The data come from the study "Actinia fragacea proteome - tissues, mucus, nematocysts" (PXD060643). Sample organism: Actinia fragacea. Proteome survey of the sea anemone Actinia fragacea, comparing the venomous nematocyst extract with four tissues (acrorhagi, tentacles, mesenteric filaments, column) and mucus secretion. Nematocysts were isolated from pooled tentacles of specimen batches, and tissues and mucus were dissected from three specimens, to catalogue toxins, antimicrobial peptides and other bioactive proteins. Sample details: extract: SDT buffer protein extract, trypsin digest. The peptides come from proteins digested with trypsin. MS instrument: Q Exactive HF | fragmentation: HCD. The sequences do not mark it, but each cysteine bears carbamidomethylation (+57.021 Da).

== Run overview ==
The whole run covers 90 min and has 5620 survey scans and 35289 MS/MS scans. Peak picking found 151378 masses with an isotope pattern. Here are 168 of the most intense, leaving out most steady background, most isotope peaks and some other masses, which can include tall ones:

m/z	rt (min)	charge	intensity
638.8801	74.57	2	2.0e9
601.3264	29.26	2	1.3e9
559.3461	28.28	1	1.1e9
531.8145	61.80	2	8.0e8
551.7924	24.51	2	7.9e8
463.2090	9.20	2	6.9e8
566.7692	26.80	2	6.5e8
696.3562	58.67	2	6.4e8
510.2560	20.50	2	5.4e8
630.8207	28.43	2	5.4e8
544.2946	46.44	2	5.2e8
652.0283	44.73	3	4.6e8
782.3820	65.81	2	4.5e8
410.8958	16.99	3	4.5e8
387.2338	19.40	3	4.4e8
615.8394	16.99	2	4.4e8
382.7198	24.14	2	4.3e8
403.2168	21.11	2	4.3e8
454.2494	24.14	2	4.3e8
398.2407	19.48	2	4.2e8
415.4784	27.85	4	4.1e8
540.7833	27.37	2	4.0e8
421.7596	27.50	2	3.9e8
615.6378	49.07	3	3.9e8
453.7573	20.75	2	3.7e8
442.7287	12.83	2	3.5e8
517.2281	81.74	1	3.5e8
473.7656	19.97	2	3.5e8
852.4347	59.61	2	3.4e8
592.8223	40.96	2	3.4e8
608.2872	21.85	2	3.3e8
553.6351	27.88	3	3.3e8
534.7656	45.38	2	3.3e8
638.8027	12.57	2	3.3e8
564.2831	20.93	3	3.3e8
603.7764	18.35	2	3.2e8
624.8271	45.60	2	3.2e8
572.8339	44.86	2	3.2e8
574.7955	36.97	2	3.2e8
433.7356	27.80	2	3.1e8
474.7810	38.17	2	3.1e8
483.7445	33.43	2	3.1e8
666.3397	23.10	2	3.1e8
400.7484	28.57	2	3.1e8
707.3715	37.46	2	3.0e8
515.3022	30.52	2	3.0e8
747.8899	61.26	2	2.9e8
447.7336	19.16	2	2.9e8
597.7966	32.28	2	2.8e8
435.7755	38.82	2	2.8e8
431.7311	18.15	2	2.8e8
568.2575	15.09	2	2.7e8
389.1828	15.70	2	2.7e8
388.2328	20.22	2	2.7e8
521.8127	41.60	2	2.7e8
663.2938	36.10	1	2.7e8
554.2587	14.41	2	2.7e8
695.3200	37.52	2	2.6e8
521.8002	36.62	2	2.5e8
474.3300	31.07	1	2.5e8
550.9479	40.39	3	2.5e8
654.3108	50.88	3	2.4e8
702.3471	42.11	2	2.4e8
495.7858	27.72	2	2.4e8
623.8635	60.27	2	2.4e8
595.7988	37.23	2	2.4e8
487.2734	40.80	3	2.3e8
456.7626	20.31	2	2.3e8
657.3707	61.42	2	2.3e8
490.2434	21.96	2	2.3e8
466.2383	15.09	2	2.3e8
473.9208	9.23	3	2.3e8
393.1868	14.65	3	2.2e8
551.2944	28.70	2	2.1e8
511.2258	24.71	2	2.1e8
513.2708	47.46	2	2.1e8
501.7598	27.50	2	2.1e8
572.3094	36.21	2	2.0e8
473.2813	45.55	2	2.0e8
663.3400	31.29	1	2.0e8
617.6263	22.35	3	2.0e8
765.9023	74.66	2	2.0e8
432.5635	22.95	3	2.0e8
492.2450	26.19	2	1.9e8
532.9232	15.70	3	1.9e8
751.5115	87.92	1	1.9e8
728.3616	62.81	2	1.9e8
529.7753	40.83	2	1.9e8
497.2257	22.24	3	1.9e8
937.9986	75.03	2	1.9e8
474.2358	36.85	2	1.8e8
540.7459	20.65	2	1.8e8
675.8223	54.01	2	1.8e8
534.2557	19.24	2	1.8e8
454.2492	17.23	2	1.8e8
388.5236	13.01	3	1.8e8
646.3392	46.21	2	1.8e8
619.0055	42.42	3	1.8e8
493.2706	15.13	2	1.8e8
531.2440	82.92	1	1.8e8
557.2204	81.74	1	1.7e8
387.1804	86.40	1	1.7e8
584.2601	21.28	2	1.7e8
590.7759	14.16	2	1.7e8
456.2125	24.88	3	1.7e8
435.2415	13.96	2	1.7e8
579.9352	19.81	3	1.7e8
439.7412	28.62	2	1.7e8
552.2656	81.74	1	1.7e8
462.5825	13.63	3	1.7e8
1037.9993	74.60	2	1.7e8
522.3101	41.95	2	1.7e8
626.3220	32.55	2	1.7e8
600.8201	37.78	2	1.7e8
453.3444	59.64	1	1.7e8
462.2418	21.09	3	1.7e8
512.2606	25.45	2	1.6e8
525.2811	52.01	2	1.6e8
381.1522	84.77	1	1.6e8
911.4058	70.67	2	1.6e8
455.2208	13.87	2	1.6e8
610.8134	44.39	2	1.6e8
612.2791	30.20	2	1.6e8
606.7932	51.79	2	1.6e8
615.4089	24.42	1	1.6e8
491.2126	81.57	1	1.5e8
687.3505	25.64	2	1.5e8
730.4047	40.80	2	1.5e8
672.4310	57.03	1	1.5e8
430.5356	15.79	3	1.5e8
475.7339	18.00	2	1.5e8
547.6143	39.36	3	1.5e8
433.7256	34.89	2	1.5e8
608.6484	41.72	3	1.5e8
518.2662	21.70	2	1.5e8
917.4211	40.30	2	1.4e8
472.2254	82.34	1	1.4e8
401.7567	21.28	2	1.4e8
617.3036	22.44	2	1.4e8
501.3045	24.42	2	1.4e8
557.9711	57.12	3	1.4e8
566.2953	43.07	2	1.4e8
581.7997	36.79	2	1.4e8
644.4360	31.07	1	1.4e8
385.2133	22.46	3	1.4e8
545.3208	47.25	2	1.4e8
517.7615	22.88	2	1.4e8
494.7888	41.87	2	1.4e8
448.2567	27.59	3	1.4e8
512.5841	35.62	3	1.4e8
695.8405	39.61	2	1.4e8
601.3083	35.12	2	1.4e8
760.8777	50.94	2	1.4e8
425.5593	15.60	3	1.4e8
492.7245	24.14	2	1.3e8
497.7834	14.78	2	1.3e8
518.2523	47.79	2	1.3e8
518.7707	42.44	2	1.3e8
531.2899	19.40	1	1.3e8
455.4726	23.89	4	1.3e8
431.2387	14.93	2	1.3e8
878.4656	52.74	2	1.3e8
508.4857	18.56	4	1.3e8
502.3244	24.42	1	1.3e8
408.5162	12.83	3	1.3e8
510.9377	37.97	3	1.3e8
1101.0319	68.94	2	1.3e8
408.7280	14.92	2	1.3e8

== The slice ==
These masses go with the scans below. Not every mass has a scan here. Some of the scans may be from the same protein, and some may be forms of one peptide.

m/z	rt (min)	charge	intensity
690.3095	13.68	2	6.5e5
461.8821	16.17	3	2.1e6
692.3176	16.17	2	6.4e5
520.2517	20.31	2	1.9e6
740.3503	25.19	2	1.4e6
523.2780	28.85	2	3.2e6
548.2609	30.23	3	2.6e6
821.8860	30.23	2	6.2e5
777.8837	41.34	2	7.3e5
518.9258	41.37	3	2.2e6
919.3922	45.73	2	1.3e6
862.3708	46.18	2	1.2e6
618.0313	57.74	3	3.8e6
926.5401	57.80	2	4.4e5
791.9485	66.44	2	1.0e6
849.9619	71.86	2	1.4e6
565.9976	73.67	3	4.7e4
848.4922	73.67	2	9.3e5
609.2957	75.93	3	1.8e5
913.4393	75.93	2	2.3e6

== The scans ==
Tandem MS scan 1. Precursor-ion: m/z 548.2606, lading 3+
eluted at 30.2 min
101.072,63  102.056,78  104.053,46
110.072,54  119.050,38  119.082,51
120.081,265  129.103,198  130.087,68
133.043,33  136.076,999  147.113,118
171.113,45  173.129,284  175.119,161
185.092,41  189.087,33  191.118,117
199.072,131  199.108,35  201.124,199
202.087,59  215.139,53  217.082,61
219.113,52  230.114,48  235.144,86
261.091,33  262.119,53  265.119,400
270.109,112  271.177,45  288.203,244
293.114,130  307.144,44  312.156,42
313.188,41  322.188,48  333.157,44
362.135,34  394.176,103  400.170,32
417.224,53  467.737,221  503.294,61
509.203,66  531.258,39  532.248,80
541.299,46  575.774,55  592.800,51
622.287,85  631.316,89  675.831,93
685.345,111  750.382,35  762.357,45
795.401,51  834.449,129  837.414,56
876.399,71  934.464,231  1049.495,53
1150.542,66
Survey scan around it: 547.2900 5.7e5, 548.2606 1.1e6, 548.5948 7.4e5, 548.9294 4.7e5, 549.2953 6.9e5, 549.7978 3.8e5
Labelled peaks:
y1: 147.113
y2: 307.144
y3: 394.176
y4: 509.203
y5: 622.287
y6: 750.382
y7: 837.414
y8: 934.464
y8++: 467.737
y9: 1049.495
y10: 1150.542
y10++: 575.774
y12++: 675.831
b2: 293.114
y1-H2O: 129.103
y1-NH3: 130.087
b3-H2O: 362.135
a2: 265.119
internal SL-CO: 173.129
internal PS: 185.092
internal ES-CO: 189.087
internal ES-H2O: 199.072
internal SL: 201.124
internal LT: 215.139
internal ES: 217.082
internal PSK: 313.188
internal PSKLD: 541.299
immonium E: 102.056
immonium C(cam): 133.043
immonium Y: 136.076
Proposed sequence: YESLTDPSKLDSCK
How sure: very strong
Protein: Heat shock protein HSP 90-alpha-like (LOC116301725, A0A6P8IJR4, Actinia tenebrosa)

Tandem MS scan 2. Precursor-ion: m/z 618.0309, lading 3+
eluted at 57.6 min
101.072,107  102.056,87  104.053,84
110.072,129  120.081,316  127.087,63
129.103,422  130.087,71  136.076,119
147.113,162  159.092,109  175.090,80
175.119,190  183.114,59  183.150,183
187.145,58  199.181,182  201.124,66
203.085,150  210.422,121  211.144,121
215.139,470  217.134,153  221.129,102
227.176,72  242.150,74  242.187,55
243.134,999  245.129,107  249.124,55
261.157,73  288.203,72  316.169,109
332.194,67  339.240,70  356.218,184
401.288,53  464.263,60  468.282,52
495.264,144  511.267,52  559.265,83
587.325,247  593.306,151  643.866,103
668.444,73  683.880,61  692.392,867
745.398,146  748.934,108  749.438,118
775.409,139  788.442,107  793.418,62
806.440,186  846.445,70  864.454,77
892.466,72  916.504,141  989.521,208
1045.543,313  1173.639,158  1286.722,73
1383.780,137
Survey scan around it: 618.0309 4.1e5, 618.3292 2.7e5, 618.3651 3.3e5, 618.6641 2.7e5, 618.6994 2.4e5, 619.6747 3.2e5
Labelled peaks:
y1: 175.119
y2: 288.203
y3: 401.288
y6: 788.442
y7: 916.504
y8: 1045.543
y9: 1173.639
y9++: 587.325
y10: 1286.722
y10++: 643.866
y11: 1383.780
y11++: 692.392
y12++: 748.934
b2: 243.134
b3: 356.218
y11-NH3++: 683.880
a2: 215.139
internal IP-CO: 183.150
internal II-CO: 199.181
internal IP: 211.144
internal II: 227.176
internal LK: 242.187
internal PLK: 339.240
internal PLKE: 468.282
immonium Q: 101.072
immonium E: 102.056
y12++ isotope: 749.438
Proposed sequence: IEIIPLKEQNCLIIR
How sure: very strong
Protein: Heat shock protein HSP 90-alpha-like (LOC116301725, A0A6P8IJR4, Actinia tenebrosa)

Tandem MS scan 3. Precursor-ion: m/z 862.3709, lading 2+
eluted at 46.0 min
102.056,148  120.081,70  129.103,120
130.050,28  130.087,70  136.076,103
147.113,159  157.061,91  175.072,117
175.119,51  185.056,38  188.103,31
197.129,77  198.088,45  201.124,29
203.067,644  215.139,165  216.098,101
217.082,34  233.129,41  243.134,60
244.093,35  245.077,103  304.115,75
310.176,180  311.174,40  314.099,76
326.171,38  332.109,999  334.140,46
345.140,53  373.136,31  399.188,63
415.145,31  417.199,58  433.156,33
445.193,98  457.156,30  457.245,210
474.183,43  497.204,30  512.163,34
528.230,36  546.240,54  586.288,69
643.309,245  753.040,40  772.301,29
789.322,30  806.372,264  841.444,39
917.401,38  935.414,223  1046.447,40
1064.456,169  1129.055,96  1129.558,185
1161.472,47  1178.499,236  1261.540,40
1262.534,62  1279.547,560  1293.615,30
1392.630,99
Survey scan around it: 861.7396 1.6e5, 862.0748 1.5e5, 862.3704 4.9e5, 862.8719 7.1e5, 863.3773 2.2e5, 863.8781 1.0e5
Labelled peaks:
y1: 147.113
y2: 310.176
y3: 457.245
y4: 586.288
y5: 643.309
y6: 806.372
y7: 935.414
y8: 1064.456
y9: 1178.499
y10: 1279.547
y11: 1392.630
b2: 203.067
b3: 332.109
b4: 445.193
b5: 546.240
b7: 789.322
y1-H2O: 129.103
y1-NH3: 130.087
y7-H2O: 917.401
y8-H2O: 1046.447
y9-NH3: 1161.472
y10-H2O: 1261.540
b2-H2O: 185.056
b3-H2O: 314.099
b5-H2O: 528.230
b7-NH3: 772.301
a2: 175.072
a3: 304.115
a4: 417.199
internal TN-CO: 188.103
internal IT-H2O: 197.129
internal TN-H2O: 198.088
internal IT: 215.139
internal TN: 216.098
internal DE-CO: 217.082
internal EI: 243.134
internal NE: 244.093
internal DE: 245.077
internal GEF: 334.140
internal TNE: 345.140
internal NEE: 373.136
internal TNEE: 474.183
internal YGEF: 497.204
immonium E: 102.056
immonium F: 120.081
immonium Y: 136.076
Proposed sequence: SDEITNEEYGEFYK
How sure: very strong
Protein: Heat shock protein HSP 90-alpha-like (LOC116301725, A0A6P8IJR4, Actinia tenebrosa)

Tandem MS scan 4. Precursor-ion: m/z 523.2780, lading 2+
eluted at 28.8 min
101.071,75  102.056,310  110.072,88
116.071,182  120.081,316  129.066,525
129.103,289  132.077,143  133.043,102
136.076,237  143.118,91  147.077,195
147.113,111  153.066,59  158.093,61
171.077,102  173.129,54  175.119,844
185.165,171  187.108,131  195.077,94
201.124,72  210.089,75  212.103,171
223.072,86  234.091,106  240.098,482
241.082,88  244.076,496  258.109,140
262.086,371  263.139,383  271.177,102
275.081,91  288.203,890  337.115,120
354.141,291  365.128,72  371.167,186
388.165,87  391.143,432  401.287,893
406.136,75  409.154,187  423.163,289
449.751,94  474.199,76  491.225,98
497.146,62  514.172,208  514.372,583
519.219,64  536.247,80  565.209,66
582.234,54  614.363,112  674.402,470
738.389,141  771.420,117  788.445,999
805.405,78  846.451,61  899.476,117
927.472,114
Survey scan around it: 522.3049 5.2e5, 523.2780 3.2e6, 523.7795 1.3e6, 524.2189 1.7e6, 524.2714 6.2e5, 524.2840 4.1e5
Compared with scan 2, this peptide measures about 806.53 Da lighter. Recurring here: scan 2's y1, y2, y3 and y6.
Labelled peaks:
y1: 175.119
y2: 288.203
y3: 401.287
y4: 514.372
y5: 674.402
y6: 788.445
b2: 258.109
y1-NH3: 158.093
y2-NH3: 271.177
y6-NH3: 771.420
y7-NH3: 899.476
b2-H2O: 240.098
b2-NH3: 241.082
b3-H2O: 354.141
b4-H2O: 514.172
a1: 102.056
internal NC: 275.081
internal NCL: 388.165
immonium Q: 101.071
immonium C(cam): 133.043
Proposed sequence: EQNCLIIR
How sure: very strong
Protein: Heat shock protein HSP 90-alpha-like (LOC116301725, A0A6P8IJR4, Actinia tenebrosa)

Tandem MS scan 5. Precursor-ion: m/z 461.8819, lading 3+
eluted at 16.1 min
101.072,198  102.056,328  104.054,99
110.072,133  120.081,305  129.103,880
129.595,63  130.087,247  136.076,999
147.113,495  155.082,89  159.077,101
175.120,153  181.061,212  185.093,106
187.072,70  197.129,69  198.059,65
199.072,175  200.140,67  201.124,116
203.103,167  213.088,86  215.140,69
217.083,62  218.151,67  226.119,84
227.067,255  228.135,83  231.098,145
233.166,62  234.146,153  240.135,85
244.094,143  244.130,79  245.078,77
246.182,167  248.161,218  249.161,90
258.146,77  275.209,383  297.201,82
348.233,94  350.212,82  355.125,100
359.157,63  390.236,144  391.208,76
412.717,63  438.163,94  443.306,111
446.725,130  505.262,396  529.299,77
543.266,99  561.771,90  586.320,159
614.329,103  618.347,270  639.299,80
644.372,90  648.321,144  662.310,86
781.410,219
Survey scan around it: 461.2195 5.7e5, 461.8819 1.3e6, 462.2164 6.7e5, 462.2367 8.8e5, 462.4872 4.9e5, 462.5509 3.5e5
Labelled peaks:
y1: 147.113
y2: 275.209
y3: 390.236
y4: 505.262
y5: 618.347
y6: 781.410
y6++: 391.208
b2: 245.078
y1-H2O: 129.103
y1-NH3: 130.087
y2-NH3++: 129.595
y4-H2O++: 244.130
y7-H2O++: 446.725
y9-NH3++: 561.771
b2-H2O: 227.067
b3-H2O: 355.125
a1: 102.056
a2: 217.083
internal TE-CO: 203.103
internal TE-H2O: 213.088
internal TE: 231.098
internal DQ: 244.094
internal QTE: 359.157
immonium Q: 101.072
immonium Y: 136.076
Proposed sequence: EDQTEYLDDKK
How sure: very strong
Protein: Heat shock protein HSP 90-alpha-like (LOC116301725, A0A6P8IJR4, Actinia tenebrosa)

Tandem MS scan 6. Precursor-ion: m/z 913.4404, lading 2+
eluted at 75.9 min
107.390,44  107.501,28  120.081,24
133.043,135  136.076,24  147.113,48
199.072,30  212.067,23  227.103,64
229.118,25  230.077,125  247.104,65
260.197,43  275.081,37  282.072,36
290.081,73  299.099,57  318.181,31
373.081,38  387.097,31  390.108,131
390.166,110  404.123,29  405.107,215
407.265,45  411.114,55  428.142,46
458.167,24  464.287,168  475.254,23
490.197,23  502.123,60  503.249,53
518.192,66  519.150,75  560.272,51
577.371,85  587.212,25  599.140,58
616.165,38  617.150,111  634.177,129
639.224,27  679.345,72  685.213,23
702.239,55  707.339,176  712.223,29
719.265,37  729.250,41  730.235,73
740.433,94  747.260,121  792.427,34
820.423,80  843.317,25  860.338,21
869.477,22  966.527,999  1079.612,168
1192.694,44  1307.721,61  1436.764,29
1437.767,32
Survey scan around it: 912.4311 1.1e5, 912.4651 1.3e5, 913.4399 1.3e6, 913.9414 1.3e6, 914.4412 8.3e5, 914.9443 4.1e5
Labelled peaks:
y1: 147.113
y2: 260.197
y3: 407.265
y4: 464.287
y5: 577.371
y6: 740.433
y7: 869.477
y8: 966.527
y9: 1079.612
y10: 1192.694
y11: 1307.721
y12: 1436.764
b2: 230.077
b3: 390.108
b4: 519.150
b5: 634.177
b6: 747.260
b7: 860.338
y8-NH3++: 475.254
b2-H2O: 212.067
b3-NH3: 373.081
b4-NH3: 502.123
b5-H2O: 616.165
b5-NH3: 617.150
b6-H2O: 729.250
b6-NH3: 730.235
b7-NH3: 843.317
a6: 719.265
internal PE: 227.103
internal DL: 229.118
internal NC: 275.081
internal CE: 290.081
internal LGF: 318.181
internal CED-H2O: 387.097
internal PEY: 390.166
internal NCE: 404.123
internal CED: 405.107
internal IPEY: 503.249
internal CEDL: 518.192
internal PEYLG: 560.272
internal PEYLGF: 707.339
immonium F: 120.081
immonium C(cam): 133.043
immonium Y: 136.076
y12 isotope: 1437.767
Proposed sequence: DNCEDLIPEYLGFIK
How sure: very strong
Protein: Heat shock protein HSP 90-alpha-like (LOC116301725, A0A6P8IJR4, Actinia tenebrosa)

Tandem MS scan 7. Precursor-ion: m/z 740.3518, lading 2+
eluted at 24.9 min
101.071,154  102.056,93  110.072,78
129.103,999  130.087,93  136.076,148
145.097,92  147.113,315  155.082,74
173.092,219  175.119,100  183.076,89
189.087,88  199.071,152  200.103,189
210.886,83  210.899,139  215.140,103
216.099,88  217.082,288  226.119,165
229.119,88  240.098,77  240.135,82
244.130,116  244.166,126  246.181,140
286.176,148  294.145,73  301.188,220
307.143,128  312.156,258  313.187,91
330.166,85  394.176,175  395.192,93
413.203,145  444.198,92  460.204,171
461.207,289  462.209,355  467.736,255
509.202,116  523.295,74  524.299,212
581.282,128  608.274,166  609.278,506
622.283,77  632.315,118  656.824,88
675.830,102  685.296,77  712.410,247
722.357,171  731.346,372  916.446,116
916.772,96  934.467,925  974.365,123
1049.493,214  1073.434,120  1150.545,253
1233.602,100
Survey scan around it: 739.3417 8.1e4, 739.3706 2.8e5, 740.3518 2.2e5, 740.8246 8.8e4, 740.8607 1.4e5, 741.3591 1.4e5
Against scan 1, the neutral mass is about 163.07 Da lighter. Recurring here: that scan's y3, y4, y5, y8, y8++, y9, y10 and y12++.
Labelled peaks:
y1: 147.113
y2: 307.143
y3: 394.176
y4: 509.202
y5: 622.283
y8: 934.467
y8++: 467.736
y9: 1049.493
y10: 1150.545
y11++: 632.315
y12++: 675.830
b2: 217.082
b3: 330.166
y1-H2O: 129.103
y1-NH3: 130.087
y8-H2O: 916.446
b2-H2O: 199.071
b3-H2O: 312.156
b4-H2O: 413.203
a1: 102.056
a2: 189.087
precursor-H2O++: 731.346
internal PSK: 313.187
Proposed sequence: ESLTDPSKLDSCK
How sure: very strong
Protein: Heat shock protein HSP 90-alpha-like (LOC116301725, A0A6P8IJR4, Actinia tenebrosa)

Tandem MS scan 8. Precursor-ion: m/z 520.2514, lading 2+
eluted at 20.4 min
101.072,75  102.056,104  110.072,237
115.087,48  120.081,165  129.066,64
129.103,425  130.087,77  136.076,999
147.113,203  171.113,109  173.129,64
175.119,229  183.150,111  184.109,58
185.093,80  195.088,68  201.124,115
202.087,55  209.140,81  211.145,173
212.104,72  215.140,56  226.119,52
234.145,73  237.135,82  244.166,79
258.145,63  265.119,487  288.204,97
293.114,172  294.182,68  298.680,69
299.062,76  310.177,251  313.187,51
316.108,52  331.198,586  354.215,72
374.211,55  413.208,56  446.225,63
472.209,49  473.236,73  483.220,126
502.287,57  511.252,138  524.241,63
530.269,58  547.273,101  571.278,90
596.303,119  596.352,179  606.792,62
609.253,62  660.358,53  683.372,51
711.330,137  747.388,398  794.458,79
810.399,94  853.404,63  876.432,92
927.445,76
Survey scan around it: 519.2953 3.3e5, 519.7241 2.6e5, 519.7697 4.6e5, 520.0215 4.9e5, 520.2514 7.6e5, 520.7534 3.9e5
Relative to scan 1, the neutral mass is about 603.27 Da lighter. Shared peaks include that scan's b2 and y1. Moved by the same mass: that scan's y7 to 234.145 (y2 here), y8 to 331.198 (y3 here), y9 to 446.225 (y4 here), y10 to 547.273 (y5 here).
Labelled peaks:
y1: 147.113
y2: 234.145
y3: 331.198
y4: 446.225
y5: 547.273
y6: 660.358
y7: 747.388
y8: 876.432
b2: 293.114
y1-H2O: 129.103
y1-NH3: 130.087
y3-H2O: 313.187
a2: 265.119
precursor-H2O++: 511.252
internal SL-CO: 173.129
internal PS: 185.093
internal SL: 201.124
internal LT: 215.140
immonium E: 102.056
immonium Y: 136.076
Proposed sequence: YESLTDPSK
How sure: very strong
Protein: Heat shock protein HSP 90-alpha-like (LOC116301725, A0A6P8IJR4, Actinia tenebrosa)

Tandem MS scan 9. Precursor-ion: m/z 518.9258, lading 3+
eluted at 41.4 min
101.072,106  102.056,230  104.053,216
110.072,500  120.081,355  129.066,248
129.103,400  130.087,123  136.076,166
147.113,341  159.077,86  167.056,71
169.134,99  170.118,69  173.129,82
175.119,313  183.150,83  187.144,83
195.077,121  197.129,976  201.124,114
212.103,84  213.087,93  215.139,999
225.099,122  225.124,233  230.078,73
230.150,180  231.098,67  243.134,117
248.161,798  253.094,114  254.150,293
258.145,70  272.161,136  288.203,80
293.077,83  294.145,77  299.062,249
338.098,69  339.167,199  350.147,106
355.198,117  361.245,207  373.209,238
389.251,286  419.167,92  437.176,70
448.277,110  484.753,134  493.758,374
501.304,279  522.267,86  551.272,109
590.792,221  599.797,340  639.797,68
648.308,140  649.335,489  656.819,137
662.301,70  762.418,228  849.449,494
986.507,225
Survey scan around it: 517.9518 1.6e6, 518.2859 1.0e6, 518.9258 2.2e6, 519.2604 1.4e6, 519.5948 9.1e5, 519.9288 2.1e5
Labelled peaks:
y1: 175.119
y2: 288.203
y3: 389.251
y5: 649.335
y6: 762.418
y7: 849.449
y8: 986.507
y8++: 493.758
y9++: 551.272
y10++: 599.797
y11++: 656.819
b2: 243.134
y8-H2O++: 484.753
y10-H2O++: 590.792
y11-NH3++: 648.308
b2-H2O: 225.124
b3-H2O: 339.167
a1: 102.056
a2: 215.139
internal SI-CO: 173.129
internal SI: 201.124
internal NP: 212.103
internal PD: 213.087
internal HS: 225.099
internal ET: 231.098
internal DH: 253.094
internal PDH: 350.147
internal PDHS: 437.176
immonium M: 104.053
immonium H: 110.072
Proposed sequence: EINPDHSIMETLR
How sure: very strong
Protein: Heat shock protein HSP 90-alpha-like (LOC116301725, A0A6P8IJR4, Actinia tenebrosa)

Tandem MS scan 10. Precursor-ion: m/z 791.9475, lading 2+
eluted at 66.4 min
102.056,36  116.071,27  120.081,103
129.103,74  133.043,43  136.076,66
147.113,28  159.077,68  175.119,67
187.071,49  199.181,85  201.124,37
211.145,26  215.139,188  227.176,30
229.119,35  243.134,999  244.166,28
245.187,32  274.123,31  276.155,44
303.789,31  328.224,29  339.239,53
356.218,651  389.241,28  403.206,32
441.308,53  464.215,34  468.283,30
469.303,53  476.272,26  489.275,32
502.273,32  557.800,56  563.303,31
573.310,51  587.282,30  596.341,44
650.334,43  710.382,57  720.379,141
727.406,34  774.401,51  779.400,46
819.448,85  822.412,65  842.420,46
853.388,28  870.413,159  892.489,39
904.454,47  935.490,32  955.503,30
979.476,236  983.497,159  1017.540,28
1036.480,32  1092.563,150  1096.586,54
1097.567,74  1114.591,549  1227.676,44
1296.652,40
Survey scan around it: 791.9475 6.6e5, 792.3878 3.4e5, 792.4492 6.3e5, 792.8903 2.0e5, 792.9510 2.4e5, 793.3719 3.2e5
Against scan 2, the neutral mass is about 269.19 Da lighter. Shared peaks include scan 2's b2 and b3. Shifted by that mass, divided by the ion's charge: scan 2's y9 to 904.454 (y7 here), y10 to 1017.540 (y8 here), y11 to 1114.591 (y9 here), y11++ to 557.800 (y9++ here).
Labelled peaks:
y2: 245.187
y7: 904.454
y8: 1017.540
y9: 1114.591
y9++: 557.800
y10: 1227.676
b2: 243.134
b3: 356.218
b4: 469.303
y2-H2O: 227.176
y9-H2O: 1096.586
y9-NH3: 1097.567
a2: 215.139
a3: 328.224
a4: 441.308
internal IP: 211.145
internal CL: 274.123
internal PLK: 339.239
internal PLKE: 468.283
internal PLKEQ: 596.341
internal PLKEQN: 710.382
immonium E: 102.056
immonium C(cam): 133.043
Proposed sequence: IEIIPLKEQNCLI
How sure: very strong
Protein: Heat shock protein HSP 90-alpha-like (LOC116301725, A0A6P8IJR4, Actinia tenebrosa)

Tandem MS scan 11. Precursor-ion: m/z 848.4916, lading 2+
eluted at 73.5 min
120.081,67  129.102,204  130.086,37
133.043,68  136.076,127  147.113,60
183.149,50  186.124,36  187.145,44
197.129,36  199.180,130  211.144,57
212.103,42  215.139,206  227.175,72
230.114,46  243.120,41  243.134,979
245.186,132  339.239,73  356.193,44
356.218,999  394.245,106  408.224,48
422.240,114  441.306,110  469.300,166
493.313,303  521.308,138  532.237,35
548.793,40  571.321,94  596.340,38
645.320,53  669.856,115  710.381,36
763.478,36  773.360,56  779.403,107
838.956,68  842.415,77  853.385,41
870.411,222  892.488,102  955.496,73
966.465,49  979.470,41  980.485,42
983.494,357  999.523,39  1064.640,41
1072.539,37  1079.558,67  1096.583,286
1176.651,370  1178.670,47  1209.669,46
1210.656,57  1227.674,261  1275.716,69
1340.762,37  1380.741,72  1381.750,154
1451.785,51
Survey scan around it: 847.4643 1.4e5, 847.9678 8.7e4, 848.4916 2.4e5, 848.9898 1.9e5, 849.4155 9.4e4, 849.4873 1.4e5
Relative to scan 10, the neutral mass is about 113.09 Da heavier. The peaks in common include that scan's b2, b3, b4 and y2. Moved by the same mass: scan 10's y9 to 1227.674 (y10 here), y10 to 1340.762 (y11 here).
Labelled peaks:
y2: 245.186
y10: 1227.674
y11: 1340.762
b2: 243.134
b3: 356.218
b4: 469.300
b9: 1064.640
b10: 1178.670
b11++: 669.856
b12: 1451.785
y2-H2O: 227.175
y8-H2O: 999.523
y10-H2O: 1209.669
y10-NH3: 1210.656
a2: 215.139
a4: 441.306
internal IP-CO: 183.149
internal IP: 211.144
internal PLK: 339.239
internal PLKEQ: 596.340
internal PLKEQN: 710.381
immonium C(cam): 133.043
Proposed sequence: IEIIPLKEQNCLII
How sure: very strong
Protein: Heat shock protein HSP 90-alpha-like (LOC116301725, A0A6P8IJR4, Actinia tenebrosa)

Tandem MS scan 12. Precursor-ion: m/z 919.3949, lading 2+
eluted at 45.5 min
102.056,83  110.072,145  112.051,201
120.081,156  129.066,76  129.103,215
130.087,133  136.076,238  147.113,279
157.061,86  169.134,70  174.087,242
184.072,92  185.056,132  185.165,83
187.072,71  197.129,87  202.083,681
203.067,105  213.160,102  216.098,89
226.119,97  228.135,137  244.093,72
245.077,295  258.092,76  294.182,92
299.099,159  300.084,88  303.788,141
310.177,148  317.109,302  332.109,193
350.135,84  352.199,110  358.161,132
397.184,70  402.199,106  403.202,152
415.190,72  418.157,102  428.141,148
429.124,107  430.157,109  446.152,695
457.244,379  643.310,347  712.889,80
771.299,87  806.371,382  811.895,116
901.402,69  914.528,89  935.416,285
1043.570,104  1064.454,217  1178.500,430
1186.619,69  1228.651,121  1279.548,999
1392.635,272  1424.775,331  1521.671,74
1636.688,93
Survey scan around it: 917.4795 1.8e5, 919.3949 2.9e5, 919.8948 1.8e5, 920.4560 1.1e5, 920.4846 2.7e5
Against scan 3, the neutral mass is about 114.05 Da heavier. Recurring here: that scan's y3, y5, y6, y7, y8, y9, y10 and y11. Moved by the same mass: scan 3's b2 to 317.109 (b3 here), b3 to 446.152 (b4 here).
Labelled peaks:
y1: 147.113
y2: 310.177
y3: 457.244
y5: 643.310
y6: 806.371
y7: 935.416
y8: 1064.454
y9: 1178.500
y10: 1279.548
y11: 1392.635
y12: 1521.671
y13: 1636.688
b2: 202.083
b3: 317.109
b4: 446.152
y1-H2O: 129.103
y1-NH3: 130.087
b2-H2O: 184.072
b2-NH3: 185.056
b3-H2O: 299.099
b3-NH3: 300.084
b4-H2O: 428.141
b4-NH3: 429.124
a2: 174.087
a4: 418.157
internal GE: 187.072
internal SD: 203.067
internal TN: 216.098
internal NE: 244.093
internal DE: 245.077
internal SDE: 332.109
internal EYG: 350.135
internal DEI: 358.161
immonium E: 102.056
immonium F: 120.081
immonium Y: 136.076
Proposed sequence: NSDEITNEEYGEFYK
How sure: very strong
Protein: Heat shock protein HSP 90-alpha-like (LOC116301725, A0A6P8IJR4, Actinia tenebrosa)

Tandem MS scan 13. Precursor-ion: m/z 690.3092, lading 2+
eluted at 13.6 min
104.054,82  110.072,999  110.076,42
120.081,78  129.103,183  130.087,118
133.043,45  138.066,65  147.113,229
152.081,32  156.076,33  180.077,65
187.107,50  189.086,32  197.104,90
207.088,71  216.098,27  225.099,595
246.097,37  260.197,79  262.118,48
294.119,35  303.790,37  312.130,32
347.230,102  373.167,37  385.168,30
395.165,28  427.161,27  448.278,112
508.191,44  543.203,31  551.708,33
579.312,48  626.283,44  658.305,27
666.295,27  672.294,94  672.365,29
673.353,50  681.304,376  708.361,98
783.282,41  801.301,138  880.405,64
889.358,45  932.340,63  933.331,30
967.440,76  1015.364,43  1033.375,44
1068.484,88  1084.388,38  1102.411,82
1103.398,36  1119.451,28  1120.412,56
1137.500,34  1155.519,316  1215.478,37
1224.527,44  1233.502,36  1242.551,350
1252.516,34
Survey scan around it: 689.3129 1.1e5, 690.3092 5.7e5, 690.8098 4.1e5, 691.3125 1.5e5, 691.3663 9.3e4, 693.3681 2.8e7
Labelled peaks:
y1: 147.113
y2: 260.197
y3: 347.230
y4: 448.278
y5: 579.312
y6: 708.361
y8: 880.405
y9: 967.440
y10: 1068.484
y11: 1155.519
y12: 1242.551
b2: 225.099
b3: 312.130
b8: 801.301
b9: 932.340
b10: 1033.375
b11: 1120.412
b12: 1233.502
y1-H2O: 129.103
y1-NH3: 130.087
y11-H2O: 1137.500
y12-H2O: 1224.527
b2-H2O: 207.088
b3-H2O: 294.119
b4-H2O: 395.165
b8-H2O: 783.282
b10-H2O: 1015.364
b10-H2O++: 508.191
b11-H2O: 1102.411
b11-H2O++: 551.708
b12-H2O: 1215.478
a2: 197.104
precursor-H2O++: 681.304
internal ST: 189.086
immonium M: 104.054
immonium H: 110.072
Proposed sequence: HSSTSGDEMTSLK
How sure: very strong
Protein: Heat shock protein HSP 90-alpha-like (LOC116301725, A0A6P8IJR4, Actinia tenebrosa)

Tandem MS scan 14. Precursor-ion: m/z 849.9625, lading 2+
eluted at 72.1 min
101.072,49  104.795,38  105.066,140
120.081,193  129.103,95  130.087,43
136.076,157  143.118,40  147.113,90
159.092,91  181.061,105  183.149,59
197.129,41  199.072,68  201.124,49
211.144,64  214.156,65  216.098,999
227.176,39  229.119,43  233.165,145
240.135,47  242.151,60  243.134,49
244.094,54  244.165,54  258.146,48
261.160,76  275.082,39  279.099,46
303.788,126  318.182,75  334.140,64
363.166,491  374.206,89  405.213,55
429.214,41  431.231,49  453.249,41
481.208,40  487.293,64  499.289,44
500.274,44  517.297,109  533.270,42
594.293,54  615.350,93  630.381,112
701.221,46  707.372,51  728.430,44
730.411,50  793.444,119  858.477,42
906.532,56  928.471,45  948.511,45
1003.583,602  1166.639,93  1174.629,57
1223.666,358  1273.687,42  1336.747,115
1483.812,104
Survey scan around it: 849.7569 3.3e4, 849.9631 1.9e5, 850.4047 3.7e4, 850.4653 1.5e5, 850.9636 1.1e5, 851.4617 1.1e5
Labelled peaks:
y1: 147.113
y4: 517.297
y5: 630.381
y6: 793.444
y7: 906.532
y8: 1003.583
y9: 1166.639
y10: 1223.666
y11: 1336.747
y12: 1483.812
b2: 216.098
b3: 363.166
b5: 533.270
y1-H2O: 129.103
y1-NH3: 130.087
y2-H2O: 258.146
y4-H2O: 499.289
y4-NH3: 500.274
b2-NH3: 199.072
internal PI-CO: 183.149
internal PI: 211.144
internal LQ-CO: 214.156
internal FI-CO: 233.165
internal LQ: 242.151
internal LE: 243.134
internal FI: 261.160
internal FIG: 318.182
internal YPI: 374.206
internal YLQ: 405.213
internal IGYP: 431.231
internal PIYL: 487.293
internal PIYLQ: 615.350
internal PIYLQL: 728.430
immonium Q: 101.072
immonium F: 120.081
immonium Y: 136.076
Proposed sequence: SQFIGYPIYLQLEK
How sure: very strong
Protein: Heat shock protein HSP 90-alpha-like (LOC116301725, A0A6P8IJR4, Actinia tenebrosa)

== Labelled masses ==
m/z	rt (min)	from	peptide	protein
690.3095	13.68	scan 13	HSSTSGDEMTSLK	Heat shock protein HSP 90-alpha-like (A0A6P8IJR4)
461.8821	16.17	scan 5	EDQTEYLDDKK	Heat shock protein HSP 90-alpha-like (A0A6P8IJR4)
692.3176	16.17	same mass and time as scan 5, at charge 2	EDQTEYLDDKK	Heat shock protein HSP 90-alpha-like (A0A6P8IJR4)
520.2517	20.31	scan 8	YESLTDPSK	Heat shock protein HSP 90-alpha-like (A0A6P8IJR4)
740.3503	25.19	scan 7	ESLTDPSKLDSCK	Heat shock protein HSP 90-alpha-like (A0A6P8IJR4)
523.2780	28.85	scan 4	EQNCLIIR	Heat shock protein HSP 90-alpha-like (A0A6P8IJR4)
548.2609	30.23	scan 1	YESLTDPSKLDSCK	Heat shock protein HSP 90-alpha-like (A0A6P8IJR4)
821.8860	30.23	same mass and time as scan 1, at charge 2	YESLTDPSKLDSCK	Heat shock protein HSP 90-alpha-like (A0A6P8IJR4)
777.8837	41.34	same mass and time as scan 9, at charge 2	EINPDHSIMETLR	Heat shock protein HSP 90-alpha-like (A0A6P8IJR4)
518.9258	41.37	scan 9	EINPDHSIMETLR	Heat shock protein HSP 90-alpha-like (A0A6P8IJR4)
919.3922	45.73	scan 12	NSDEITNEEYGEFYK	Heat shock protein HSP 90-alpha-like (A0A6P8IJR4)
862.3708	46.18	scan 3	SDEITNEEYGEFYK	Heat shock protein HSP 90-alpha-like (A0A6P8IJR4)
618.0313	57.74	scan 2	IEIIPLKEQNCLIIR	Heat shock protein HSP 90-alpha-like (A0A6P8IJR4)
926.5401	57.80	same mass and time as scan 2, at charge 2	IEIIPLKEQNCLIIR	Heat shock protein HSP 90-alpha-like (A0A6P8IJR4)
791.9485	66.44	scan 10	IEIIPLKEQNCLI	Heat shock protein HSP 90-alpha-like (A0A6P8IJR4)
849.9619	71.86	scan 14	SQFIGYPIYLQLEK	Heat shock protein HSP 90-alpha-like (A0A6P8IJR4)
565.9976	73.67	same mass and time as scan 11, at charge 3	IEIIPLKEQNCLII	Heat shock protein HSP 90-alpha-like (A0A6P8IJR4)
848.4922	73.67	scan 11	IEIIPLKEQNCLII	Heat shock protein HSP 90-alpha-like (A0A6P8IJR4)
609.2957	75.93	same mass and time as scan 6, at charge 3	DNCEDLIPEYLGFIK	Heat shock protein HSP 90-alpha-like (A0A6P8IJR4)
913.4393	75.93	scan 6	DNCEDLIPEYLGFIK	Heat shock protein HSP 90-alpha-like (A0A6P8IJR4)

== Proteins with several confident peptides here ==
- Scans 1, 2, 3, 4, 5, 6, 7, 8, 9, 10, 11, 12, 13 and 14: 14 peptides of Heat shock protein HSP 90-alpha-like (LOC116301725, A0A6P8IJR4, Actinia tenebrosa). These scans cover residues 60-73, 77-91, 191-201, 210-223, 294-308, 366-380, 460-472 and 629-641 of its 728 residues.